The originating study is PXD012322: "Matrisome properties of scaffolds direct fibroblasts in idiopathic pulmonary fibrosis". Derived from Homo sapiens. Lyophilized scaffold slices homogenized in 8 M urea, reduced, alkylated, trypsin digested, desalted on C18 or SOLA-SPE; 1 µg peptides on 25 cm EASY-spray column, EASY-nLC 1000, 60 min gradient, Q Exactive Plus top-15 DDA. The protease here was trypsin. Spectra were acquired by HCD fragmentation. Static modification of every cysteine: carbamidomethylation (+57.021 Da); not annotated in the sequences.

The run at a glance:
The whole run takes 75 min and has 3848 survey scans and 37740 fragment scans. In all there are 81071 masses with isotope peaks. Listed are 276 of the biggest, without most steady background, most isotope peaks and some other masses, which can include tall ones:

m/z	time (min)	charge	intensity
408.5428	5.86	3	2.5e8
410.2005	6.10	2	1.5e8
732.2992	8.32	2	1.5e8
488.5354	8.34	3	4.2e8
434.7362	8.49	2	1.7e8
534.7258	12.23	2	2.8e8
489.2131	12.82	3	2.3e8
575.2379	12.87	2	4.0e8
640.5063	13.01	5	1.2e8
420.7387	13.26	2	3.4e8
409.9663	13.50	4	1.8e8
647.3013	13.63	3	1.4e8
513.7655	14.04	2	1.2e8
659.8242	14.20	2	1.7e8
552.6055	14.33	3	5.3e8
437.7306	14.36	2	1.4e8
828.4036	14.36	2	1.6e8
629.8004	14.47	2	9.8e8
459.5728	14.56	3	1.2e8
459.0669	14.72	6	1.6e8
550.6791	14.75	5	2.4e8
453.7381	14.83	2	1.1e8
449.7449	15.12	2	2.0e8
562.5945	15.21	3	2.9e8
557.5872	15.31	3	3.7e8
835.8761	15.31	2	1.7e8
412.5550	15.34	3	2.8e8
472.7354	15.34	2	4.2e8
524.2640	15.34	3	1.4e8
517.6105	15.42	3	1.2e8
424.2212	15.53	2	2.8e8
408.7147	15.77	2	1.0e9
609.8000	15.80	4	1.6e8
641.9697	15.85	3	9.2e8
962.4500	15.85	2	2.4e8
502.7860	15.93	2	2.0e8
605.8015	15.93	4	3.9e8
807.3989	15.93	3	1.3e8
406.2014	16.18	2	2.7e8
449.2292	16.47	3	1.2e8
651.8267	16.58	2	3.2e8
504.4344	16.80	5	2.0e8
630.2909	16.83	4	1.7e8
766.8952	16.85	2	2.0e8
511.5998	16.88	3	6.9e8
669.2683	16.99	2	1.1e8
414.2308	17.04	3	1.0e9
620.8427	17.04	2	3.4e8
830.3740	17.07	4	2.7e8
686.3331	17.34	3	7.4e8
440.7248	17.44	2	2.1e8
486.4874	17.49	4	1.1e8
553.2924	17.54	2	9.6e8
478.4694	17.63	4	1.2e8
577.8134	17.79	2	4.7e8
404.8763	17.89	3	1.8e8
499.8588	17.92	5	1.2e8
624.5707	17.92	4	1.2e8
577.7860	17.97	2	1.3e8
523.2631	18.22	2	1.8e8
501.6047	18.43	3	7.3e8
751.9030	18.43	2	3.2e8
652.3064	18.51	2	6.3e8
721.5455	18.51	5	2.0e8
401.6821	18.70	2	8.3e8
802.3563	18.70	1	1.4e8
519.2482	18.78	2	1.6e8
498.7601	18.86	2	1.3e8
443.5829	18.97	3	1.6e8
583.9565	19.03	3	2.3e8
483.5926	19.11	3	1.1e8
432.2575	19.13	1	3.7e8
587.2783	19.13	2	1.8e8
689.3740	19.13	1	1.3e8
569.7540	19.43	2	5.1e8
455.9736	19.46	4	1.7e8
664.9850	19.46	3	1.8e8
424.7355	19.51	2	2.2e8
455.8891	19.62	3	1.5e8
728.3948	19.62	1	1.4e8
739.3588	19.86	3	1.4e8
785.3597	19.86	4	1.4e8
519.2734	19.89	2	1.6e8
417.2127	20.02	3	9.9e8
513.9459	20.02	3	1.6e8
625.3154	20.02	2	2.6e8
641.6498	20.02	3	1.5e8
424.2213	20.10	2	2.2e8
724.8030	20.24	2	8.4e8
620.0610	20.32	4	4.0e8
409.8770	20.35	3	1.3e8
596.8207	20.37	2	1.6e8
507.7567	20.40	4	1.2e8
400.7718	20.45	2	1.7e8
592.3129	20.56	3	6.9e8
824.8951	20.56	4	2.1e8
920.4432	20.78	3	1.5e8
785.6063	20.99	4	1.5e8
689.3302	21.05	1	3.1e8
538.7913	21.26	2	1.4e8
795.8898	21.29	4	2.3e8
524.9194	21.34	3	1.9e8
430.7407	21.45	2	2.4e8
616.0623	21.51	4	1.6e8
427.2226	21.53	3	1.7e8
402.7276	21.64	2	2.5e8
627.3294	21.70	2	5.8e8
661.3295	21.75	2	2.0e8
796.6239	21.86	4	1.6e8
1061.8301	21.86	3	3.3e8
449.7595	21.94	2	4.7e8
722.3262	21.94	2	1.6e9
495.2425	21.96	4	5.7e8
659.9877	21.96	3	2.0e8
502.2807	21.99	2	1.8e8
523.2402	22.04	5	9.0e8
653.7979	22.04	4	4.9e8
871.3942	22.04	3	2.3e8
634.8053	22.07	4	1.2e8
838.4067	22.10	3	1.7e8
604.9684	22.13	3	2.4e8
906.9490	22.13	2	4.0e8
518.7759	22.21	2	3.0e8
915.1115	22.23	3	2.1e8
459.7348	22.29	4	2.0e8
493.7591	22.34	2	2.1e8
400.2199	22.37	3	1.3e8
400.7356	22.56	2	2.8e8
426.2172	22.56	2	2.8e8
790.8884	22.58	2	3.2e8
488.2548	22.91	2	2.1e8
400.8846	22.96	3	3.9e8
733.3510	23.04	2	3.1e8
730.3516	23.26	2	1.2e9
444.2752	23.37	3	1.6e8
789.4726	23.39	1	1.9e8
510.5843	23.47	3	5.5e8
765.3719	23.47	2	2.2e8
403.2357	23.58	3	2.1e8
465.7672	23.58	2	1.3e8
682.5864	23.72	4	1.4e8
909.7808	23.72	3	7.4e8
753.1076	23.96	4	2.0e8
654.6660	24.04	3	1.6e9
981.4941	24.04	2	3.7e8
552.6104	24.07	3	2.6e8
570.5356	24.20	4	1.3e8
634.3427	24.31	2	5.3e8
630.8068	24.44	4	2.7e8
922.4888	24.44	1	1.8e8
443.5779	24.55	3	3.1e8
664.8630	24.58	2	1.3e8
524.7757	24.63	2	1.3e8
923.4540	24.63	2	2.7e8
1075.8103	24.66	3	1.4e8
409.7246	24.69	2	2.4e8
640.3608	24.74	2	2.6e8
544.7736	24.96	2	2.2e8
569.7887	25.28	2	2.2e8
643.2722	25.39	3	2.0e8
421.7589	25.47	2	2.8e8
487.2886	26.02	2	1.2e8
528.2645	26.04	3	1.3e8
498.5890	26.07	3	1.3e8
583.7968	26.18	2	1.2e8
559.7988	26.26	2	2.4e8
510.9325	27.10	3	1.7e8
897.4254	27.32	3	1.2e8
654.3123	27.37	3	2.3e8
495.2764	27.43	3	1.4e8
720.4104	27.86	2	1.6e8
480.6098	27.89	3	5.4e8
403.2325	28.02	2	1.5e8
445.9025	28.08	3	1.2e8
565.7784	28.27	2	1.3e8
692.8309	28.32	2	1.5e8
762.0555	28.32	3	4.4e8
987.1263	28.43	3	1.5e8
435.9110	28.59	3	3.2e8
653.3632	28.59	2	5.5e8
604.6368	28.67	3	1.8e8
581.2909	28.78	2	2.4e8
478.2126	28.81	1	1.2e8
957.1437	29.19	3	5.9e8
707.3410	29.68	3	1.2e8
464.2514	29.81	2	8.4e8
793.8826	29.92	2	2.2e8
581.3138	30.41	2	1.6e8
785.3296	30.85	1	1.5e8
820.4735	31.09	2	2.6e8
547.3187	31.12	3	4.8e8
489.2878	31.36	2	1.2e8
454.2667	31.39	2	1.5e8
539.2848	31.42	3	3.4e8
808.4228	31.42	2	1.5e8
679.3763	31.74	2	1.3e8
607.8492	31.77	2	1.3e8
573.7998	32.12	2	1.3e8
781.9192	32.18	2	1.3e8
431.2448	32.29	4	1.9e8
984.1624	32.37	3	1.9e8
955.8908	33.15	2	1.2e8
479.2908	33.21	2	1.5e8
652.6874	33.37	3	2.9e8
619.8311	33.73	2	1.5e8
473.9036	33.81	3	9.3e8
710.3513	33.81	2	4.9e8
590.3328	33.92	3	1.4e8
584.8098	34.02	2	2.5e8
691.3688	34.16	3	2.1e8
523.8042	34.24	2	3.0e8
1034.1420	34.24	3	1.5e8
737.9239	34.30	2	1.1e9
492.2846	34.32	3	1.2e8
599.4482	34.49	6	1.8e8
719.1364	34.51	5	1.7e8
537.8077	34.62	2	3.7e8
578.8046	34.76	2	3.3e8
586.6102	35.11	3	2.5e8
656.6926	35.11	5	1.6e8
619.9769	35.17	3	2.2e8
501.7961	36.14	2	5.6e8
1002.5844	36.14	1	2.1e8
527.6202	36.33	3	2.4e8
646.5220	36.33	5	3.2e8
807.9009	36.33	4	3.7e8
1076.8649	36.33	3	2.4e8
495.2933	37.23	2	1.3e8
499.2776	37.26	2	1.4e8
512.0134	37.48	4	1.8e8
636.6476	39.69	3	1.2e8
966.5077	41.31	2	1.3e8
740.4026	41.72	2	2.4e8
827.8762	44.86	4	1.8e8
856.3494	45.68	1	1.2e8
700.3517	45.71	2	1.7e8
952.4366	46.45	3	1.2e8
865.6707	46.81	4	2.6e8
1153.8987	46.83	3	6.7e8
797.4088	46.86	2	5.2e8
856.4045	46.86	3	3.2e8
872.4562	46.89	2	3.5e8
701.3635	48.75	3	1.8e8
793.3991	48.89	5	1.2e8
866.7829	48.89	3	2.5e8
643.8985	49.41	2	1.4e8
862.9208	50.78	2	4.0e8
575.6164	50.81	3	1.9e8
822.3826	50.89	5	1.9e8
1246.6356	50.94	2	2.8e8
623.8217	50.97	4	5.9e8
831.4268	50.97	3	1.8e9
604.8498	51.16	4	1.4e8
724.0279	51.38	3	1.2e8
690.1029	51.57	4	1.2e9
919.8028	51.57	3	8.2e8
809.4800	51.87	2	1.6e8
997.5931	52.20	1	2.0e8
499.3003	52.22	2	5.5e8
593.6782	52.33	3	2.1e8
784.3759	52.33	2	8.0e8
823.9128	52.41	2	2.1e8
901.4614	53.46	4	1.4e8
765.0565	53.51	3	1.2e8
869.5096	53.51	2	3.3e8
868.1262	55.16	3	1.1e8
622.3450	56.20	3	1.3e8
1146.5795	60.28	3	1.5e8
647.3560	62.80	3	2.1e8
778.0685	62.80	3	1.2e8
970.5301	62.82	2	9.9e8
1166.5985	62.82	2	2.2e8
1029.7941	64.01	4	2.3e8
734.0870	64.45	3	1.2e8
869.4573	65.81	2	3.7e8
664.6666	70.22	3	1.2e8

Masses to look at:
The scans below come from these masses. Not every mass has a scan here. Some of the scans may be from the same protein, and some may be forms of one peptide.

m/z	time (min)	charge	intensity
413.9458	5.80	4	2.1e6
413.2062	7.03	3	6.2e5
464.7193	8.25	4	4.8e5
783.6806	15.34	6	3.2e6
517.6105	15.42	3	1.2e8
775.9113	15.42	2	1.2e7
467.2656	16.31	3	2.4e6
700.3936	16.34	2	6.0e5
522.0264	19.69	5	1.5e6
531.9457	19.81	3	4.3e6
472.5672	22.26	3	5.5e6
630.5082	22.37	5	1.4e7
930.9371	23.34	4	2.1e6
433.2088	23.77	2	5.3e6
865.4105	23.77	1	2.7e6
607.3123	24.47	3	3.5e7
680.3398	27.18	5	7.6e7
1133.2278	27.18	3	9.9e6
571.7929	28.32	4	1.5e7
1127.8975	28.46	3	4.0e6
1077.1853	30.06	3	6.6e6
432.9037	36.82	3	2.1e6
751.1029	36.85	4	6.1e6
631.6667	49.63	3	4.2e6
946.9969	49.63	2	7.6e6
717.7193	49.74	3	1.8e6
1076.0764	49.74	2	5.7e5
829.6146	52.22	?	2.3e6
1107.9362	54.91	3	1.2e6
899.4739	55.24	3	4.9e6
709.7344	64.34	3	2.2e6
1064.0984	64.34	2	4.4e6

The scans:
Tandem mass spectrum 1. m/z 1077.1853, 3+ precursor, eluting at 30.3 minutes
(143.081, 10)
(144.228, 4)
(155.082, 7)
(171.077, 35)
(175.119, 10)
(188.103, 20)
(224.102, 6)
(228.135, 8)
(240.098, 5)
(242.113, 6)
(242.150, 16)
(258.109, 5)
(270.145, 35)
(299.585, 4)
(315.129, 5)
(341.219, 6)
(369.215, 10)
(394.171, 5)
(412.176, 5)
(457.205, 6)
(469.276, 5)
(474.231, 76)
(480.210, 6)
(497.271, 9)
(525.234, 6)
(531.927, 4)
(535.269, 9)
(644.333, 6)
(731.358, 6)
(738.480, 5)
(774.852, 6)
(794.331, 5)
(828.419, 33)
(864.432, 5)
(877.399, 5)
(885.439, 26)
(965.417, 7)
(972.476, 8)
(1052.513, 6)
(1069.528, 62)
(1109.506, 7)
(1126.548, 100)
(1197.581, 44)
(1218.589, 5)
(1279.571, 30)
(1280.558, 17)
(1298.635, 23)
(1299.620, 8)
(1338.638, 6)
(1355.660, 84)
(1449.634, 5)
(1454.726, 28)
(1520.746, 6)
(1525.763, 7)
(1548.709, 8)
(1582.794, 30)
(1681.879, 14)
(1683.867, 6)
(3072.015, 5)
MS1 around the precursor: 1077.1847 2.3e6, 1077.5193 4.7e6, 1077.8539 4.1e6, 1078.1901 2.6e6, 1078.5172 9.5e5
Putative IDs:
1. GP(ox)SGPP(ox)GPDGNKGEP(ox)GVVGAVGTAGPSGPSGLP(ox)GER (65%)
Fragment annotation: y12 1126.55, y15 1355.66, y4 474.23, y11 1069.53, y13 1197.58, P(ox)GV internal 270.15, b2 171.08, y8 828.42, b14 1279.57, y18 1582.79, y16 1454.73, y9 885.44, y14 1298.64, y19 1681.88, P(ox)GVV internal 369.22, y1 175.12, a2 143.08, y11++ 535.27, P(ox)GVVGA internal 497.27, b17 1548.71, y10 972.48, VGA internal 228.14, y12-NH3 1109.51, y17 1525.76, GP internal 155.08, b17++ 774.85, SGP internal 242.11, y7 731.36, SGP-H2O internal 224.10, y6 644.33, b24++ 1052.51, PP(ox)GPD internal 480.21, y4-NH3 457.21, b6 525.23, y15-NH3 1338.64, y27++ 1218.59, b5-H2O 394.17, b3 258.11, b9 794.33, b5 412.18, b4 315.13, b16 1449.63, b3-H2O 240.10

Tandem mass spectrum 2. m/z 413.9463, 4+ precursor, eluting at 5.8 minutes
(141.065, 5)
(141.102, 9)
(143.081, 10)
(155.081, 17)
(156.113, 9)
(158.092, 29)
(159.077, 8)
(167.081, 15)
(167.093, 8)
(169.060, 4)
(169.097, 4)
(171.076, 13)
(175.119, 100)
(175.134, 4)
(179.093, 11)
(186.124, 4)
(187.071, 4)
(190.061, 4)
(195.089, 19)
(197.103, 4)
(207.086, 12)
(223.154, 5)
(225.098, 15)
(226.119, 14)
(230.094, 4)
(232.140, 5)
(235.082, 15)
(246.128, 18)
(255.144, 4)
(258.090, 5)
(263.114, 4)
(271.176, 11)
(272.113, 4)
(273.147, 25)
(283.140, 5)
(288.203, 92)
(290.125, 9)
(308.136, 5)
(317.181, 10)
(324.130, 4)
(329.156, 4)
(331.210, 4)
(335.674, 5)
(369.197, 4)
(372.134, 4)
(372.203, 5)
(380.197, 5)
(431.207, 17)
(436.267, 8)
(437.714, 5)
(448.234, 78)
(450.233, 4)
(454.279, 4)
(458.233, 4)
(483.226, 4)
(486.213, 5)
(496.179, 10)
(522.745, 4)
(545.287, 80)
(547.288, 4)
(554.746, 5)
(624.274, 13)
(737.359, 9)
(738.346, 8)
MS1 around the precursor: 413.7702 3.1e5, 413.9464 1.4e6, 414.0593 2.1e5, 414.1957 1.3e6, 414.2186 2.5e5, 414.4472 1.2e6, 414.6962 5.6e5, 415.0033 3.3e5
Putative IDs:
1. M(ox)SHIKGHEGDPCLR (85%)
Fragment annotation: y1 175.12, y2 288.20, y4 545.29, y3 448.23, y1-NH3 158.09, y4++ 273.15, GH internal 195.09, y3-NH3 431.21, SH internal 225.10, b2-CH4SO 171.08, SH-H2O internal 207.09, y2-NH3 271.18, GH-CO internal 167.09, HIKG internal 436.27, EG-CO internal 159.08, b3-CH4SO 308.14, PC internal 258.09, b10++ 554.75, b6++ 335.67, PC-CO internal 230.09, EG internal 187.07, b3 372.13, KG internal 186.12, EG-H2O internal 169.06, SH-CO internal 197.10, GHE internal 324.13

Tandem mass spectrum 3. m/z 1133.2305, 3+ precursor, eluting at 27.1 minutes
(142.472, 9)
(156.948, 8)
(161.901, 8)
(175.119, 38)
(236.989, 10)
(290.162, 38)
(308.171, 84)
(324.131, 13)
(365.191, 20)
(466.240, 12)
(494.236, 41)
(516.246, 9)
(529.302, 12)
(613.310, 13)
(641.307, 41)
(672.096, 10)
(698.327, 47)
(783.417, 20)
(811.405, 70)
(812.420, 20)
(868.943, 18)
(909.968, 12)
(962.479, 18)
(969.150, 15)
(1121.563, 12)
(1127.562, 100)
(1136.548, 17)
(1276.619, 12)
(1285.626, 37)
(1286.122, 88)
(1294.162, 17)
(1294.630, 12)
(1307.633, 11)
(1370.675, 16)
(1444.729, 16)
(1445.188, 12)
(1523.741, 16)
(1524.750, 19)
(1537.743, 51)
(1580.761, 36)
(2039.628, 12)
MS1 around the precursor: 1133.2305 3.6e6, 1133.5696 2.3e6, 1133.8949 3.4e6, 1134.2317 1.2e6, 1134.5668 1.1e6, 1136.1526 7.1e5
Putative IDs:
1. GLHGEFGLP(ox)GP(ox)AGPRGERGPP(ox)GESGAAGPTGPIGSR (15%)
2. GLHGEFGLP(ox)GPAGP(ox)RGERGPP(ox)GESGAAGPTGPIGSR (15%)
These differ only in where the modification sits.
Fragment annotation for the first candidate: y13 1127.56, y28-NH3++ iso1 1286.12, b3 308.17, b8 811.41, b7 698.33, b5 494.24, b6 641.31, b3-H2O 290.16, y1 175.12, y28-NH3++ 1285.63, y18 1580.76, a8 783.42, b4 365.19, y17 iso1 1524.75, y19++ 868.94, y30-NH3++ 1370.68, y17 1523.74, a6 613.31, HGE internal 324.13, y5 529.30, a5 466.24, b28++ 1307.63

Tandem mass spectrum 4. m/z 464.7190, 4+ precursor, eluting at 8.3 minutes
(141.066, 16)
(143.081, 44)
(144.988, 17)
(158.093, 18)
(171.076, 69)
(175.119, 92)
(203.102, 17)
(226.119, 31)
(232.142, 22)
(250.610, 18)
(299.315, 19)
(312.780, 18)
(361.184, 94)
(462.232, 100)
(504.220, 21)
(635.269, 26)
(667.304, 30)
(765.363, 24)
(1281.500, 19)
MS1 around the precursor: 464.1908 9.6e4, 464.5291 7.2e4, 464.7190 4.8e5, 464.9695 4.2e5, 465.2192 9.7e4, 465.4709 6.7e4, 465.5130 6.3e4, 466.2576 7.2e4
Putative IDs:
1. QQEGGSQASVYTSATEGR (60%)
Fragment annotation: y4 462.23, y3 361.18, y1 175.12, y2 232.14, y1-NH3 158.09

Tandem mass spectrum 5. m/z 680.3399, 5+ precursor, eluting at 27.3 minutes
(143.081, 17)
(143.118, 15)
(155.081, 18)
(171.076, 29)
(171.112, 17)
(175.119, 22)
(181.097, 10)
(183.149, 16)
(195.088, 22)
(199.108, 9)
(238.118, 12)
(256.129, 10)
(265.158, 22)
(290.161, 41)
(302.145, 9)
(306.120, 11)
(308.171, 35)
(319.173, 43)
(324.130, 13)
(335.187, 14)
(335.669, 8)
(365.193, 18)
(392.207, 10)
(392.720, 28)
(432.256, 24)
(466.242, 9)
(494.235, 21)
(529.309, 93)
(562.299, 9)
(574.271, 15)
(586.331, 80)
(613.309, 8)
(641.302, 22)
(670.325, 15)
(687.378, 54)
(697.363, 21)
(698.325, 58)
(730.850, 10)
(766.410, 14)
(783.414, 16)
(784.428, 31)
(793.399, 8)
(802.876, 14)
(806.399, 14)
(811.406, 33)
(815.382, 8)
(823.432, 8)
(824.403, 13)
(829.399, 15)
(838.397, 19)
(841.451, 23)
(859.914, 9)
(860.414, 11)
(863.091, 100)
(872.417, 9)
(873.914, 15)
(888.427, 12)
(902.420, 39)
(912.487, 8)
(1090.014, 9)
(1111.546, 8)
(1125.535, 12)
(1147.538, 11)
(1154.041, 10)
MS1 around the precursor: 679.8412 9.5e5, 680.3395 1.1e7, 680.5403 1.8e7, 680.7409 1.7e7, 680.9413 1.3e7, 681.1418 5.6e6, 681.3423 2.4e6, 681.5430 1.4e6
Putative IDs:
1. GLHGEFGLP(ox)GP(ox)AGPRGERGPP(ox)GESGAAGPTGPIGSR (15%)
2. GLHGEFGLP(ox)GPAGP(ox)RGERGPP(ox)GESGAAGPTGPIGSR (10%)
3. GLHGEFGLP(ox)GPAGPRGERGP(ox)P(ox)GESGAAGPTGPIGSR (10%)
These differ only in where the modification sits.
Fragment annotation for the first candidate: y28+++ 863.09, y5 529.31, y6 586.33, b7 698.33, y7 687.38, y3 319.17, b3-H2O 290.16, b3 308.17, b8 811.41, y8 784.43, P(ox)G internal 171.08, y8++ 392.72, y4 432.26, y9 841.45, y5++ 265.16, HG internal 195.09, y1 175.12, b6 641.30, b5 494.24, b4 365.19, GP internal 155.08, AA internal 143.08, b2 171.11, a8 783.41, a2 143.12, a7 670.33, b26+++ 829.40, y26+++ 806.40, y7-H2O++ 335.19, HGE internal 324.13, GPT-H2O internal 238.12, HGE-H2O internal 306.12, GPT internal 256.13, PT-H2O internal 181.10, y3-NH3 302.15, a5 466.24, PT internal 199.11, b8-H2O 793.40, a6 613.31, y10 912.49

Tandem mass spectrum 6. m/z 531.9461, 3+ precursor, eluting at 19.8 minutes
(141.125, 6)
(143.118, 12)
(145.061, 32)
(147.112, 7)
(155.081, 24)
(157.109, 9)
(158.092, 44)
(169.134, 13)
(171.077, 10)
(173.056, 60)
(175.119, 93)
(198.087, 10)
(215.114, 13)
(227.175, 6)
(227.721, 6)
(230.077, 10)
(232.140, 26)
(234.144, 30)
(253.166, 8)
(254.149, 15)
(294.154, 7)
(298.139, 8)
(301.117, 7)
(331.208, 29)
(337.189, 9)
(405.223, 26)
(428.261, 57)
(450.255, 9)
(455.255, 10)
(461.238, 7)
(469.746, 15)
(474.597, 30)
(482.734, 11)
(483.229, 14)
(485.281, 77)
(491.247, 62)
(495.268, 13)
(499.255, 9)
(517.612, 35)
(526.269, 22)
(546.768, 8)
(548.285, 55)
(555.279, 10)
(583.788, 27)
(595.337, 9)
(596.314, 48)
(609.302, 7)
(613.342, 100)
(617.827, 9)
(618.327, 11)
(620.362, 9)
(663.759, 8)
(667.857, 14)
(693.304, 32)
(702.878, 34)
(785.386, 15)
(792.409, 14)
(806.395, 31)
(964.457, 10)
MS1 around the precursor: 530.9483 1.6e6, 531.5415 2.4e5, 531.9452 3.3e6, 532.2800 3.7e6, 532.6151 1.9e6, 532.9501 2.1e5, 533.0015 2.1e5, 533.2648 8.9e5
Putative IDs:
1. (carb)-EGLRGPRGDQGPVGR (90%)
Fragment annotation: y6 613.34, y1 175.12, y5 485.28, b9++ 491.25, b1 173.06, y4 428.26, y11++ 548.29, y6-NH3 596.31, y1-NH3 158.09, y14-NH3++ 702.88, a1 145.06, y14+++ 474.60, y3 331.21, b11++ 583.79, b7++ 405.22, y2 232.14, GP internal 155.08, parent-NH3+++ 526.27, y8 785.39, GPV internal 254.15, b7-NH3 792.41, y2-NH3 215.11, b9-NH3++ 482.73, y12-NH3++ iso1 618.33, b2 230.08, b9-NH3 964.46, b10++ 555.28, y12-NH3++ 617.83, y1-H2O 157.11, b10-NH3++ 546.77, GDQ internal 301.12

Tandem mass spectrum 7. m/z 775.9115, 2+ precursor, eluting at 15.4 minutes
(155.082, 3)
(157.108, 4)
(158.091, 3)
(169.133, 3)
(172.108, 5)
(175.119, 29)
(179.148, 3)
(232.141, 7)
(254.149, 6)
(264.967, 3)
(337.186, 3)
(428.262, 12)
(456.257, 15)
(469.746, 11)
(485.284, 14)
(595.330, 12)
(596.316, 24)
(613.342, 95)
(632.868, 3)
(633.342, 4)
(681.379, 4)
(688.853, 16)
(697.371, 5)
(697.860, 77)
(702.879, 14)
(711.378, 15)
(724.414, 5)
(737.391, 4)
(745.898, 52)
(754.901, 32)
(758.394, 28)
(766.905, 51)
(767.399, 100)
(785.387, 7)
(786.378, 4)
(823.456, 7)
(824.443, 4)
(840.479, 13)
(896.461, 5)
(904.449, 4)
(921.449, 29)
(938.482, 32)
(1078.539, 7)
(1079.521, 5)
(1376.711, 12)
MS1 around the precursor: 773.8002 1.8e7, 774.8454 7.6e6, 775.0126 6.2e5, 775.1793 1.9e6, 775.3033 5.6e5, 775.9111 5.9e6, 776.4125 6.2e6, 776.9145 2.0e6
Against scan 6, the neutral mass is about 43.01 Da lighter. The peaks in common include scan 6's y1, y2, y4, y5, y6 and y8. Shifted by that mass, divided by the ion's charge: scan 6's b9++ to 469.75.
Putative IDs:
1. EGLRGPRGDQGPVGR (99%)
Fragment annotation: parent-NH3++ 767.40, y6 613.34, parent-H2O++ 766.91, b9 938.48, y1 175.12, b9-NH3 921.45, y6-NH3 596.32, b14++ 688.85, b4 456.26, y5 485.28, y14-NH3++ 702.88, y4 428.26, b14 1376.71, b9++ 469.75, y11-NH3 1078.54, b8 823.46, y2 232.14, y8 785.39, GPV internal 254.15, y1-H2O 157.11, GP internal 155.08, y1-NH3 158.09

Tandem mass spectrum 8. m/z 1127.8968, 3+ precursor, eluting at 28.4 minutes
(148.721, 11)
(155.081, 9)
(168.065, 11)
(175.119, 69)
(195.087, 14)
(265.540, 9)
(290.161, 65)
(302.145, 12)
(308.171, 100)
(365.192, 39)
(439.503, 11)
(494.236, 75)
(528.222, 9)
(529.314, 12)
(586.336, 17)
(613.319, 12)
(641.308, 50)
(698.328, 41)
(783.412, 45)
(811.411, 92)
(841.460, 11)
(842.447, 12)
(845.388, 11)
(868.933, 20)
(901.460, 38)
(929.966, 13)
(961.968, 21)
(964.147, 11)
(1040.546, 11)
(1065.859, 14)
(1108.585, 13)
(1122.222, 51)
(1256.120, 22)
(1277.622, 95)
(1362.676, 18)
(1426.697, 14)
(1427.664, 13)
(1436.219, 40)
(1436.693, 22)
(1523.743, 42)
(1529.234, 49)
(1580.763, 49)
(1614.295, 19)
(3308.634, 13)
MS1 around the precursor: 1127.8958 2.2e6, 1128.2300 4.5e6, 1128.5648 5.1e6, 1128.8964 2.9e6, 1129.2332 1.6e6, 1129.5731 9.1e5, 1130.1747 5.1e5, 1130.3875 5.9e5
Putative IDs:
1. GLHGEFGLP(ox)GPAGPRGERGPP(ox)GESGAAGPTGPIGSR (30%)
Fragment annotation: b3 308.17, y28-NH3++ 1277.62, b8 811.41, b5 494.24, y1 175.12, b3-H2O 290.16, parent-NH3+++ 1122.22, b6 641.31, y33-NH3++ 1529.23, y18 1580.76, a8 783.41, y17 1523.74, b7 698.33, y31-NH3++ 1436.22, b4 365.19, b18++ 901.46, y21++ 961.97, y19++ 868.93, y30-NH3++ 1362.68, y6 586.34, y16 1426.70, HG internal 195.09, b19++ 929.97, y3-NH3 302.15, y5 529.31, y12 1040.55, y9 841.46, GP internal 155.08

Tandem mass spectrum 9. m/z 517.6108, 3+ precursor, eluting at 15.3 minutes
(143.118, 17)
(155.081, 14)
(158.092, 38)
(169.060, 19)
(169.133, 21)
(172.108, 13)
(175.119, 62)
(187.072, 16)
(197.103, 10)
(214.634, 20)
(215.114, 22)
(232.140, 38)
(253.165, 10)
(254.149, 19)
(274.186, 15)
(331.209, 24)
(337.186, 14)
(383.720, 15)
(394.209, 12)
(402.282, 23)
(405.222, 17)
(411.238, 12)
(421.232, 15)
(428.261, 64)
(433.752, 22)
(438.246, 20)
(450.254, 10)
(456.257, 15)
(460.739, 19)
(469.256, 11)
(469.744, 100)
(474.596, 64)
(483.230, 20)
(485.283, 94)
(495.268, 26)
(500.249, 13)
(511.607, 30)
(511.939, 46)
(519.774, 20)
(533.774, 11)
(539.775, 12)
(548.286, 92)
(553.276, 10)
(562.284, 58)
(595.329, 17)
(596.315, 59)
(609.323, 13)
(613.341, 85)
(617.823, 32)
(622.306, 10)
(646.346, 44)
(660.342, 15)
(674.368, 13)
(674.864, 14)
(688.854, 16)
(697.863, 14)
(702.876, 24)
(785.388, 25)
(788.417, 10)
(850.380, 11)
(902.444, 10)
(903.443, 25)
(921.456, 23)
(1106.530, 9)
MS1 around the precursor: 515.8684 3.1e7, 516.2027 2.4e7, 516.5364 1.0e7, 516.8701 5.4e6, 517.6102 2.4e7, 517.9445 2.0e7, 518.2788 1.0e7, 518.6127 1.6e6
Same neutral mass as scan 7, in a different charge state and at about the same time. Shared peaks include that scan's b9++, b14++, y1, y2, y4, y5, y6 and y8.
Putative IDs:
1. EGLRGPRGDQGPVGR (99%)
Fragment annotation: b9++ 469.74, y5 485.28, y11++ 548.29, y6 613.34, y14+++ 474.60, y4 428.26, y1 175.12, y6-NH3 596.32, b11++ 562.28, parent-NH3+++ 511.94, y1-NH3 158.09, y2 232.14, y12-NH3++ 617.82, parent-H2O+++ 511.61, b5-H2O 495.27, y8 785.39, y14-NH3++ 702.88, y3 331.21, b9-NH3 921.46, y2-NH3 215.11, y10++ 519.77, y4++ 214.63, b4-H2O 438.25, GPV internal 254.15, b9-H2O++ 460.74, b2-H2O 169.06, b2 187.07, b14++ 688.85, b7++ 383.72, b13++ 660.34, b4 456.26, y13-NH3++ iso1 674.86, GP internal 155.08, y13-NH3++ 674.37, y11-NH3++ 539.78, y4-NH3 411.24, b10++ 533.77, b11-H2O++ 553.28, b11-NH3 1106.53

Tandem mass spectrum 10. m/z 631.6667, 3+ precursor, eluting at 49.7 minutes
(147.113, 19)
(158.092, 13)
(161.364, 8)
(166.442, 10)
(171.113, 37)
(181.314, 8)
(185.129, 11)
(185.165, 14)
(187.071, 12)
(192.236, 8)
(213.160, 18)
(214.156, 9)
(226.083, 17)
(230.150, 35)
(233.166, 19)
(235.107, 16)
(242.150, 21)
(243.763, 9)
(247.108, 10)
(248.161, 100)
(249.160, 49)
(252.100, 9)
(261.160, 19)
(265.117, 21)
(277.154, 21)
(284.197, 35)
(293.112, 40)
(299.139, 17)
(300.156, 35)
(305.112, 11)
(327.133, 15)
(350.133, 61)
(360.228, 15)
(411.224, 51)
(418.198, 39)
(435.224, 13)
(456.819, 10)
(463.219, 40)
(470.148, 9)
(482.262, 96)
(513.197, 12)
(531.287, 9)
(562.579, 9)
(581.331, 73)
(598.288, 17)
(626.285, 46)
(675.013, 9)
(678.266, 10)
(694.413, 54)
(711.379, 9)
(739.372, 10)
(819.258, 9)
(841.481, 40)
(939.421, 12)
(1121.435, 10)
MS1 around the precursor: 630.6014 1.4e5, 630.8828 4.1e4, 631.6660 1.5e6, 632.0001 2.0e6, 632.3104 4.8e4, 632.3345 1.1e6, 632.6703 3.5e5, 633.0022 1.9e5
Putative IDs:
1. LGEYYLQNAFLVAYTK (99%)
Fragment annotation: y2 248.16, y4 482.26, y5 581.33, GEY internal 350.13, y6 694.41, y3 411.22, YL-CO internal 249.16, b5 626.29, y7 841.48, b4 463.22, EY internal 293.11, b2 171.11, y2-H2O 230.15, LVA internal 284.20, b3 300.16, YL internal 277.15, YT internal 265.12, LQ internal 242.15, FL internal 261.16, y1 147.11, FL-CO internal 233.17, LV internal 213.16, YY-CO internal 299.14, a5 598.29, AY internal 235.11, FLV internal 360.23, YY internal 327.13, LV-CO internal 185.17, a4 435.22, GEYY internal 513.20, GE internal 187.07, b6 739.37, YT-H2O internal 247.11, LQ-CO internal 214.16

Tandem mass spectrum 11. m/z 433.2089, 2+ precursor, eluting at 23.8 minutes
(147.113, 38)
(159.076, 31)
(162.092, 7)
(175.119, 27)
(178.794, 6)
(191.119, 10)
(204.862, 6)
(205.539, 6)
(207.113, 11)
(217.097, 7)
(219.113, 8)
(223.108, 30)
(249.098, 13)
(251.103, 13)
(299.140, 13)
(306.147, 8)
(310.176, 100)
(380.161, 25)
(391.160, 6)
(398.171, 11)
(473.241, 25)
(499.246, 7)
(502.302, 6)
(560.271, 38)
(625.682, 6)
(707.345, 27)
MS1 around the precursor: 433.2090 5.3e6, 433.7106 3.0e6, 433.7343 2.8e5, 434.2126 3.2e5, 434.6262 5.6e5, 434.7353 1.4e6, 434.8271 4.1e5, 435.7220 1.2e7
Putative IDs:
1. SAFSYYK (99%)
Fragment annotation: y2 310.18, y1 147.11, y4 560.27, b2 159.08, SY-CO internal 223.11, y5 707.35, FSY-H2O internal 380.16, y3 473.24, SY internal 251.10, FSY internal 398.17, AF-CO internal 191.12, b3 306.15, AF internal 219.11

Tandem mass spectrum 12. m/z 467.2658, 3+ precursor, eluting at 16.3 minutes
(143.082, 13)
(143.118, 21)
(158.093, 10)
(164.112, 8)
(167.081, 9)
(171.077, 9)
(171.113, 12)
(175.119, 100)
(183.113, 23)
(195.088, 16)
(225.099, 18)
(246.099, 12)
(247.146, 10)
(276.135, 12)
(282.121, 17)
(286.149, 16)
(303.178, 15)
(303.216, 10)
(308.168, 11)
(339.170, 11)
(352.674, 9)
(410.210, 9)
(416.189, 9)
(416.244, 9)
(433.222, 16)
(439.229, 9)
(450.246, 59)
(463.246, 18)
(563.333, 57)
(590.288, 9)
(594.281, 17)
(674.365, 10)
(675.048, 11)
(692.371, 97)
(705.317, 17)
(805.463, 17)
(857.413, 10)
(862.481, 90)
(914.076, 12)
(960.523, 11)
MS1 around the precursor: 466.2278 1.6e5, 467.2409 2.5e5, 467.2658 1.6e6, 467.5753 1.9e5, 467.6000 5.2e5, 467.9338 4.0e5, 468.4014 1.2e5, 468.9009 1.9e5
Putative IDs:
1. KKGSHGLEIFQR (99%)
Fragment annotation: y1 175.12, y5 692.37, y7 862.48, y3 450.25, y4 563.33, GL-CO internal 143.12, SH internal 225.10, GSH internal 282.12, y6 805.46, y3-NH3 433.22, HG internal 195.09, y2-NH3 286.15, y2 303.18, FQ internal 276.14, GL internal 171.11, y5-H2O 674.37, y1-NH3 158.09

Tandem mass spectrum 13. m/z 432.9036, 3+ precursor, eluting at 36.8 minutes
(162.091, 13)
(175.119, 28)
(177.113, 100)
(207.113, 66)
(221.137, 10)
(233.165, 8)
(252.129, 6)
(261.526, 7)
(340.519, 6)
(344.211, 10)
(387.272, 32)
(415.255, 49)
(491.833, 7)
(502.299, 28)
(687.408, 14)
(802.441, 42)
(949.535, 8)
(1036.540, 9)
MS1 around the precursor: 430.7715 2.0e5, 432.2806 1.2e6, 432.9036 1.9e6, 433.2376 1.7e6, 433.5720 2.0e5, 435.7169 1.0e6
Putative IDs:
1. IFSFDGKDVLR (99%)
Fragment annotation: y7 802.44, y3 387.27, y4 502.30, y1 175.12, y6 687.41, y6++ 344.21, y9 1036.54, a2 233.17

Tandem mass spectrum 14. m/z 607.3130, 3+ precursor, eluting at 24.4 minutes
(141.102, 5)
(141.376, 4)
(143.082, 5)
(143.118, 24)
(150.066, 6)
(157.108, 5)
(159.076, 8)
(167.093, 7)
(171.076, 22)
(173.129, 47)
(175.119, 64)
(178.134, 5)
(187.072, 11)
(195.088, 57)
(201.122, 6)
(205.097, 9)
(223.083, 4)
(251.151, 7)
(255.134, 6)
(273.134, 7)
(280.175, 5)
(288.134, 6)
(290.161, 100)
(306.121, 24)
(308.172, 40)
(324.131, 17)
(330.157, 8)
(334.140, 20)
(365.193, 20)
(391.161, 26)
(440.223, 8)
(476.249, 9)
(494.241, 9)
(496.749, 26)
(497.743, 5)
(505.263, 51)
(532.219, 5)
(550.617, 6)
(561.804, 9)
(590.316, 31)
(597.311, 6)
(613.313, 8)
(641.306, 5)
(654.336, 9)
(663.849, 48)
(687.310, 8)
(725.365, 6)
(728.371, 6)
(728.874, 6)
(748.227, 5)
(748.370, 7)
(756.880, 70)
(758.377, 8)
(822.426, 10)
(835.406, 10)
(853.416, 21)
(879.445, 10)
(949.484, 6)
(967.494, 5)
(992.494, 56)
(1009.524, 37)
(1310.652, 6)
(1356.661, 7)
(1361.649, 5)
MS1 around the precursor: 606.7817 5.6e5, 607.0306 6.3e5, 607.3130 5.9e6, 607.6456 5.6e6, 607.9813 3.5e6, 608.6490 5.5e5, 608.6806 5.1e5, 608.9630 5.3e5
Putative IDs:
1. GLHGEFGLP(ox)GPAGPRGER (40%)
Fragment annotation: b3-H2O 290.16, y15++ 756.88, y1 175.12, HG internal 195.09, y10-NH3 992.49, y10++ 505.26, y13++ 663.85, b3 308.17, y10 1009.52, y12++ 590.32, GEFG internal 391.16, y10-NH3++ 496.75, a2 143.12, HGE-H2O internal 306.12, P(ox)G internal 171.08, b4 365.19, GEF internal 334.14, HGE internal 324.13, GE internal 187.07, y8-NH3 822.43, y9-NH3 879.45, b5 494.24, y6-NH3 654.34, y11++ 561.80, FG internal 205.10, a6 613.31, GE-CO internal 159.08, y9-NH3++ 440.22, y15-NH3++ 748.37, HG-CO internal 167.09, LH internal 251.15, y5-NH3 597.31, y14++ iso1 728.87, y14++ 728.37, y7-NH3 725.37, y1-H2O 157.11, P(ox)G-CO internal 143.08, b6 641.31, a3 280.18

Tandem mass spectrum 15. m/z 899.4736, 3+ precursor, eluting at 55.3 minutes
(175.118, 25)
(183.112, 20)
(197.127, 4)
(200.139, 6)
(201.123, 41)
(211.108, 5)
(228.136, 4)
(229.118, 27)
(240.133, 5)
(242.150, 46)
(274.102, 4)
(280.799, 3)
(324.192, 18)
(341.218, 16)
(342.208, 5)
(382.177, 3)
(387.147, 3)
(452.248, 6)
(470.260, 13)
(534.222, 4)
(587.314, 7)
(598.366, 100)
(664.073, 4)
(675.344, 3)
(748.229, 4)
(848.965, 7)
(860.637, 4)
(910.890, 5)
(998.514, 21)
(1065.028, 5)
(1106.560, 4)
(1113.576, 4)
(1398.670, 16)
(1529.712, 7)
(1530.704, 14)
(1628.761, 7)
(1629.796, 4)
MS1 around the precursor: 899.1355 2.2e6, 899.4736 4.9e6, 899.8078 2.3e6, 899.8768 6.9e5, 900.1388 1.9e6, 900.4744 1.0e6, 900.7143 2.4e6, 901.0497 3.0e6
Putative IDs:
1. EVLQVMPSDSFFFSIVRDPAALAR with an M+1 precursor (90%)
Fragment annotation: y6 598.37, LQ internal 242.15, a2 201.12, b2 229.12, y1 175.12, y18++ 998.51, b3-H2O 324.19, VLQ internal 341.22, b4 470.26, y15++ 848.97, QV-CO internal 200.14, b4-H2O 452.25, PAA internal 240.13, b2-H2O 211.11, PSDSF internal 534.22, y20++ 1113.58, QV internal 228.14, SFF internal 382.18

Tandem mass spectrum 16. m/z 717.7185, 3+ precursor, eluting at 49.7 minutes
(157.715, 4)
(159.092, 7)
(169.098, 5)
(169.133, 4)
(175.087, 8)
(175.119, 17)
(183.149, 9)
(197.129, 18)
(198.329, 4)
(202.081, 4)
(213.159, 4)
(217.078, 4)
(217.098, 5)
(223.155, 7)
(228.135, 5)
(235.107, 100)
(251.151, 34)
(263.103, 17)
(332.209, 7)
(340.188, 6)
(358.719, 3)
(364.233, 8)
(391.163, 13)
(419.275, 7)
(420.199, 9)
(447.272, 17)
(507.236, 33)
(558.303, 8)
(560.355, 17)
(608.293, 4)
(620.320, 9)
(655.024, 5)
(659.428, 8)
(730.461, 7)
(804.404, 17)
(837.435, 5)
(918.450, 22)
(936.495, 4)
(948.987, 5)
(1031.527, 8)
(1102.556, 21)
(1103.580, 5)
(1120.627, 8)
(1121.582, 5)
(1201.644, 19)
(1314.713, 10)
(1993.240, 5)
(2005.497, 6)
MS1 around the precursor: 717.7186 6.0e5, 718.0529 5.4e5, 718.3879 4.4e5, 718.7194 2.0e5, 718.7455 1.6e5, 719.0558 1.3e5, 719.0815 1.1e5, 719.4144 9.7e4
Putative IDs:
1. DFQPVLHLVALNSPLSGGMR (99%)
Fragment annotation: a2 235.11, LH internal 251.15, y5 507.24, y9 918.45, y11 1102.56, y12 1201.64, PV internal 197.13, PVLH internal 447.27, y8 804.40, b2 263.10, y1 175.12, PVLHL internal 560.36, b3 391.16, y13 1314.71, y6 620.32, y4 420.20, LHL internal 364.23, y10 1031.53, PVLHLV internal 659.43, b10 1120.63, LH-CO internal 223.16, b10-NH3 1103.58, b7 837.44, LN internal 228.14, PV-CO internal 169.13, y18-NH3++ 936.50, VL internal 213.16, NS internal 202.08

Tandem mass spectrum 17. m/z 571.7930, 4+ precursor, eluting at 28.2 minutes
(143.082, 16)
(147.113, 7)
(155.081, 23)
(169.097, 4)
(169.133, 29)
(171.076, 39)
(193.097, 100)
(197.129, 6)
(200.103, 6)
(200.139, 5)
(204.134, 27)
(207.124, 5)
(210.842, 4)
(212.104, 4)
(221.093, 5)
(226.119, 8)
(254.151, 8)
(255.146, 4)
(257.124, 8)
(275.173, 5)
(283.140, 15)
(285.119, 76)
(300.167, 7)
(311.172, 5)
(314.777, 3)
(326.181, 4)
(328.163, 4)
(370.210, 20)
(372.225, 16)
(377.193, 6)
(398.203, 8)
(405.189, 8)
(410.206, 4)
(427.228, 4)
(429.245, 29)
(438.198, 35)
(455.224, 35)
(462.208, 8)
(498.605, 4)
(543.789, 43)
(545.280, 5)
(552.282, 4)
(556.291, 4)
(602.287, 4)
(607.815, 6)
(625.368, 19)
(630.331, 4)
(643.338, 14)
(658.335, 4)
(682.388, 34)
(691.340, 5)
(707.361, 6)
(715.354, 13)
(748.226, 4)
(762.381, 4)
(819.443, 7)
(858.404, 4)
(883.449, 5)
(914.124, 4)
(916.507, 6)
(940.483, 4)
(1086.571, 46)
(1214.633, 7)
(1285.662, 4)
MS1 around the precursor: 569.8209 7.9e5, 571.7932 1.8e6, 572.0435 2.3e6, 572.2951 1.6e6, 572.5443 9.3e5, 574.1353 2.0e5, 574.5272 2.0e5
Putative IDs:
1. GYP(ox)GNIGPVGAAGAP(ox)GPHGPVGPAGK (55%)
2. GYPGNIGP(ox)VGAAGAP(ox)GPHGPVGPAGK (15%)
These differ only in where the modification sits.
Fragment annotation for the first candidate: a2 193.10, P(ox)GN internal 285.12, y12 1086.57, y12++ 543.79, P(ox)G internal 171.08, P(ox)GNIG internal 455.22, y8 682.39, y5 429.25, PV-CO internal 169.13, y2 204.13, GP internal 155.08, y7 625.37, AA internal 143.08, y4 372.23, GPAG internal 283.14, y15++ 643.34, P(ox)GPH internal 405.19, P(ox)GNI internal 398.20, GPV internal 254.15, P(ox)GPHG internal 462.21, GAAG internal 257.12, GPA internal 226.12, y14 1214.63, y1 147.11, y9 819.44, y17++ 707.36, y14++ 607.82, GAA internal 200.10, y10 916.51, PV internal 197.13, GPVG internal 311.17, y3 275.17, b2 221.09, P(ox)GNIGP internal 552.28, y15 1285.66, PA internal 169.10, y20+++ 556.29

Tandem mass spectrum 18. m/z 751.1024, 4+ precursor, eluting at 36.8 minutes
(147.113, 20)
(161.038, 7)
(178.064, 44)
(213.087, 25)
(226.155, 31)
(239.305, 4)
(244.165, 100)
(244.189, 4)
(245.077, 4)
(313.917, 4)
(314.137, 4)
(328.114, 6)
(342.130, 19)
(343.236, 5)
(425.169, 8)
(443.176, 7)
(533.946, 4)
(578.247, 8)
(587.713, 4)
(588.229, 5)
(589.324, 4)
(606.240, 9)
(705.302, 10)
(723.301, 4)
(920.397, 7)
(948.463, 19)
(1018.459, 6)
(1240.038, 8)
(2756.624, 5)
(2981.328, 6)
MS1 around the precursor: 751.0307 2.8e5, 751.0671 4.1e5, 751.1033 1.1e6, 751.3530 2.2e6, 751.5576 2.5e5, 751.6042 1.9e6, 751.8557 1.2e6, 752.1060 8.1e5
Putative IDs: no peptide assigned

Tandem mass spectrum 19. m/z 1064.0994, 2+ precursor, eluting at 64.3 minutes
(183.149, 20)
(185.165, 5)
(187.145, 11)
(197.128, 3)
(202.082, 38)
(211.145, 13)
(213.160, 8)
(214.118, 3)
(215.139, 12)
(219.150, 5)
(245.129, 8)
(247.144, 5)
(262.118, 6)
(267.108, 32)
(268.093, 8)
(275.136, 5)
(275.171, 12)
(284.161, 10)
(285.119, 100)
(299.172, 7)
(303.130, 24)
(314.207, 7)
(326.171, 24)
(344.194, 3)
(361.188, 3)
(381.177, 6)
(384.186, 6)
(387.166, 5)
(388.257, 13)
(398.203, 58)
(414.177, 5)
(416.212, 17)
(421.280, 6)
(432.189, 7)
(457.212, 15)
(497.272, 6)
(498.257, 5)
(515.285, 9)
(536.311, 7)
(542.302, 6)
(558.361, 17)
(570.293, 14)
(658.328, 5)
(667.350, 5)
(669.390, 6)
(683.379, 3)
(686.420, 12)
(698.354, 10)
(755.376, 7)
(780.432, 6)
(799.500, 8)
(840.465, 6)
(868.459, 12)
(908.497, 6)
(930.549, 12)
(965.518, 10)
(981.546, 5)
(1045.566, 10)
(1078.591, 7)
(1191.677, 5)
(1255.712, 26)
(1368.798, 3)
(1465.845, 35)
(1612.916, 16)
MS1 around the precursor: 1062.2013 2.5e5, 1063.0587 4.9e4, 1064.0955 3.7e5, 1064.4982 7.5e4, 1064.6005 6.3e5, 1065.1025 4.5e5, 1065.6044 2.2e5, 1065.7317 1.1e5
Putative IDs:
1. NSTIVFPLPIDMLQGIIGAK (99%)
Fragment annotation: b3-H2O 285.12, b4-H2O 398.20, b2 202.08, y14 1465.85, y12 1255.71, PID internal 326.17, b3 303.13, PL-CO internal 183.15, b4 416.21, y6 558.36, y15 1612.92, PIDM internal 457.21, PIDML internal 570.29, y4 388.26, PL internal 211.15, TI internal 215.14, y7 686.42, y9 930.55, y3 275.17, TI-CO internal 187.15, y10 1045.57, PIDMLQ internal 698.35, b5 515.29, y8 799.50, FP internal 245.13, IV internal 213.16, PLPID internal 536.31, TIV internal 314.21, LQG internal 299.17, PLPI internal 421.28, b5-H2O 497.27, y7-NH3 669.39, PLPIDM internal 667.35, b5-NH3 498.26, VF internal 247.14, IV-CO internal 185.17, VF-CO internal 219.15, a3 275.14, VFP internal 344.19, TI-H2O internal 197.13, y13 1368.80

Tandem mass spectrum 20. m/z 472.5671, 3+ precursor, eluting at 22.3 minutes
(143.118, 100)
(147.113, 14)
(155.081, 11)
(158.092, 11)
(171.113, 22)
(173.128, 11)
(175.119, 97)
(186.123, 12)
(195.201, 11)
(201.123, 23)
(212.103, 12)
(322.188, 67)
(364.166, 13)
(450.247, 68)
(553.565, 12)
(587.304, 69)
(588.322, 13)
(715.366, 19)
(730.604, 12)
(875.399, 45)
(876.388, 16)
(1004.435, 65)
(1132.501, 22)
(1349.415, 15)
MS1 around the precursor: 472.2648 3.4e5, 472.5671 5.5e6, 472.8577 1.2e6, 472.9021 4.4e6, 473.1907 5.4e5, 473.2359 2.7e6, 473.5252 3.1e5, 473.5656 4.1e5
Putative IDs:
1. LGIQECQHQFR (50%)
2. IGIQECQHQFR (50%)
I/L variants: identical fragment masses.
Fragment annotation for the first candidate: a2 143.12, y1 175.12, y4 587.30, y3 450.25, y2 322.19, y7 1004.44, y6 875.40, b2 171.11, y8 1132.50, y5 715.37, y1-NH3 158.09

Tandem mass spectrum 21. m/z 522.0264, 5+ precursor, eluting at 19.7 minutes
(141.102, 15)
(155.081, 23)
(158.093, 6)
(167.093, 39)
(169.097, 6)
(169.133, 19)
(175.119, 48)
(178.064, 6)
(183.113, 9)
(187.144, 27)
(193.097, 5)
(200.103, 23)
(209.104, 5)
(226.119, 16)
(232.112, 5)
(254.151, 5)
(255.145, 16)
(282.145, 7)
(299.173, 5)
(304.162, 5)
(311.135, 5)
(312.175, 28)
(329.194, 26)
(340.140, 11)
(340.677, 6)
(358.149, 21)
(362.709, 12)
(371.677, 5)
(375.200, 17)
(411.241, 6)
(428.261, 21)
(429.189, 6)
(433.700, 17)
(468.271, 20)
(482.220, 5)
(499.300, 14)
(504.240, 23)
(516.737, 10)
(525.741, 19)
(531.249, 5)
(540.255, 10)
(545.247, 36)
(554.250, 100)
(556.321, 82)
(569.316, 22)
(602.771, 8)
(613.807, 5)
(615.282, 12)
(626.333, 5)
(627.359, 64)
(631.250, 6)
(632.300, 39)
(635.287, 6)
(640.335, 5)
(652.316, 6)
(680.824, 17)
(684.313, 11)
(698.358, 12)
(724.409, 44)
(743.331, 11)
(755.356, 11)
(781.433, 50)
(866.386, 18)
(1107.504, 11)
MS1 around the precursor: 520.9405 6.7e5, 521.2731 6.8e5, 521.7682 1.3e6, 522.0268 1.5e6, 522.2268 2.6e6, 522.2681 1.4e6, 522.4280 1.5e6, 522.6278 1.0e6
Putative IDs:
1. GYHASDDGTKCVDVNECETGVHR (90%)
Fragment annotation: y1 175.12, y2 312.18, y5 569.32, b3 358.15, y4 468.27, y6 698.36, b3-H2O 340.14, y6-H2O++ 340.68, b6 631.25, y1-NH3 158.09, b4 429.19, y3 411.24, a2 193.10

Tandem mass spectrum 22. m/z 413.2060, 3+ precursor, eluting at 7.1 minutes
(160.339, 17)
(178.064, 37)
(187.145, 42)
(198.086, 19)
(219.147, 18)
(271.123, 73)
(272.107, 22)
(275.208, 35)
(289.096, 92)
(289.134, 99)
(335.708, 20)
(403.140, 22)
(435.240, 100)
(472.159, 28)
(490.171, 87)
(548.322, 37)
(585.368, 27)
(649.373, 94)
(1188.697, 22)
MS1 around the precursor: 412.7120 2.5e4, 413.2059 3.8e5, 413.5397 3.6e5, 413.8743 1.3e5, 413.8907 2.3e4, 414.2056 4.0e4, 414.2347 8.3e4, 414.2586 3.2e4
Putative IDs:
1. CQNSVTICKK (99%)
Fragment annotation: y3 435.24, CK internal 289.13, y5 649.37, b2 289.10, b4 490.17, y4 548.32, y2 275.21, b4-H2O 472.16, b3 403.14

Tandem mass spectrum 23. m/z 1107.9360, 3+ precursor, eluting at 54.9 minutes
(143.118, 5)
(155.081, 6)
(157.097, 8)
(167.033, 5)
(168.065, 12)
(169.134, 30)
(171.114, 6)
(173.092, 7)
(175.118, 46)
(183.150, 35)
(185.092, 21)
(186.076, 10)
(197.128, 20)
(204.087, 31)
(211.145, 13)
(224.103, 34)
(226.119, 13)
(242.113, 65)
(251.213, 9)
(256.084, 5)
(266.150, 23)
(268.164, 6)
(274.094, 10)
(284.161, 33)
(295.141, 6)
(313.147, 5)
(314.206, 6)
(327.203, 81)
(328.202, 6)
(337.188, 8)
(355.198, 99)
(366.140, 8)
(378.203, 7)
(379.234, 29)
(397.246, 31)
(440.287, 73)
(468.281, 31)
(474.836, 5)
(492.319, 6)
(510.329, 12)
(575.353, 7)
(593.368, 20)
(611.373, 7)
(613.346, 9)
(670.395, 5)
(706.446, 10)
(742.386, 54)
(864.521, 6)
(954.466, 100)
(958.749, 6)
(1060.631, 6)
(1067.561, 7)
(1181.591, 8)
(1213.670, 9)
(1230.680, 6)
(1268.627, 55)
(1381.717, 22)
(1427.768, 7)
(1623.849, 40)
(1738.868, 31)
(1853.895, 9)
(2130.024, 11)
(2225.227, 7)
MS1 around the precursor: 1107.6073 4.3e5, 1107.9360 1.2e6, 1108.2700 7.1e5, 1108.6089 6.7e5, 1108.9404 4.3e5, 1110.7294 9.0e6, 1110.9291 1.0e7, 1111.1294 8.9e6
Putative IDs: no confident match

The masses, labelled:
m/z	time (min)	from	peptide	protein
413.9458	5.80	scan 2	M(ox)SHIKGHEGDPCLR	DKK2
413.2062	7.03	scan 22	CQNSVTICKK	THBS1
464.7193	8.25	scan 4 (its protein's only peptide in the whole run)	QQEGGSQASVYTSATEGR (uncertain)	AMBRA1, if the peptide is right (rests on one peptide)
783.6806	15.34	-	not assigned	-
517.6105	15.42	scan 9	EGLRGPRGDQGPVGR	COL1A2
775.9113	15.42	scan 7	EGLRGPRGDQGPVGR	COL1A2
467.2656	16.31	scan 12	KKGSHGLEIFQR	DKK2
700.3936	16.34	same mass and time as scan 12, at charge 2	KKGSHGLEIFQR	DKK2
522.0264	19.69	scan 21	GYHASDDGTKCVDVNECETGVHR	FBLN2
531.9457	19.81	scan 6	(carb)-EGLRGPRGDQGPVGR	COL1A2
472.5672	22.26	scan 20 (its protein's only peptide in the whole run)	LGIQECQHQFR (I or L uncertain)	WNT3 (or a close relative) (rests on one peptide)
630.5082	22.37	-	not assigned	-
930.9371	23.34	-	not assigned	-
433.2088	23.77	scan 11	SAFSYYK	GAL3ST4
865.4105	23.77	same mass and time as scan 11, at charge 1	SAFSYYK	GAL3ST4
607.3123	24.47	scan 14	GLHGEFGLP(ox)GPAGPRGER (only a guess)	COL1A2, if the peptide is right
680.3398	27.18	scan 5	GLHGEFGLP(ox)GP(ox)AGPRGERGPP(ox)GESGAAGPTGPIGSR (only a guess)	COL1A2, if the peptide is right
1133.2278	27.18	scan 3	GLHGEFGLP(ox)GP(ox)AGPRGERGPP(ox)GESGAAGPTGPIGSR (only a guess)	COL1A2, if the peptide is right
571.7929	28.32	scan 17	GYP(ox)GNIGPVGAAGAP(ox)GPHGPVGPAGK (uncertain)	COL1A2, if the peptide is right
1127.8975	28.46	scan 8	GLHGEFGLP(ox)GPAGPRGERGPP(ox)GESGAAGPTGPIGSR (only a guess)	COL1A2, if the peptide is right
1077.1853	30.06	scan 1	GP(ox)SGPP(ox)GPDGNKGEP(ox)GVVGAVGTAGPSGPSGLP(ox)GER (uncertain)	COL1A2, if the peptide is right
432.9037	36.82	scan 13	IFSFDGKDVLR	COL18A1
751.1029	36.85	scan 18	not assigned	-
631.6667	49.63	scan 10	LGEYYLQNAFLVAYTK	AFP
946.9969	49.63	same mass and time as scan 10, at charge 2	LGEYYLQNAFLVAYTK	AFP
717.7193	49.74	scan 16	DFQPVLHLVALNSPLSGGMR	COL18A1
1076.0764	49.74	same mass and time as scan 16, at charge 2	DFQPVLHLVALNSPLSGGMR	COL18A1
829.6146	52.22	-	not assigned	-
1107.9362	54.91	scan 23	not assigned	-
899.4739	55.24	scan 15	EVLQVMPSDSFFFSIVRDPAALAR with an M+1 precursor	GAL3ST4
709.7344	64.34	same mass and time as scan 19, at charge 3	NSTIVFPLPIDMLQGIIGAK	STOM
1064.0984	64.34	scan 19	NSTIVFPLPIDMLQGIIGAK	STOM

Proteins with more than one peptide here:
- Scans 2 and 12: 2 peptides of Dickkopf-related protein 2 (DKK2, Q9UBU2). These scans cover residues 172-185 and 219-230 of its 259 residues.
- Scans 11 and 15: 2 peptides of Galactose-3-O-sulfotransferase 4 (GAL3ST4, Q96RP7). These scans cover residues 143-173 of its 486 residues.
- Scans 13 and 16: 2 peptides of Collagen alpha-1(XVIII) chain (COL18A1, P39060). These scans cover residues 1576-1595 and 1671-1681 of its 1754 residues.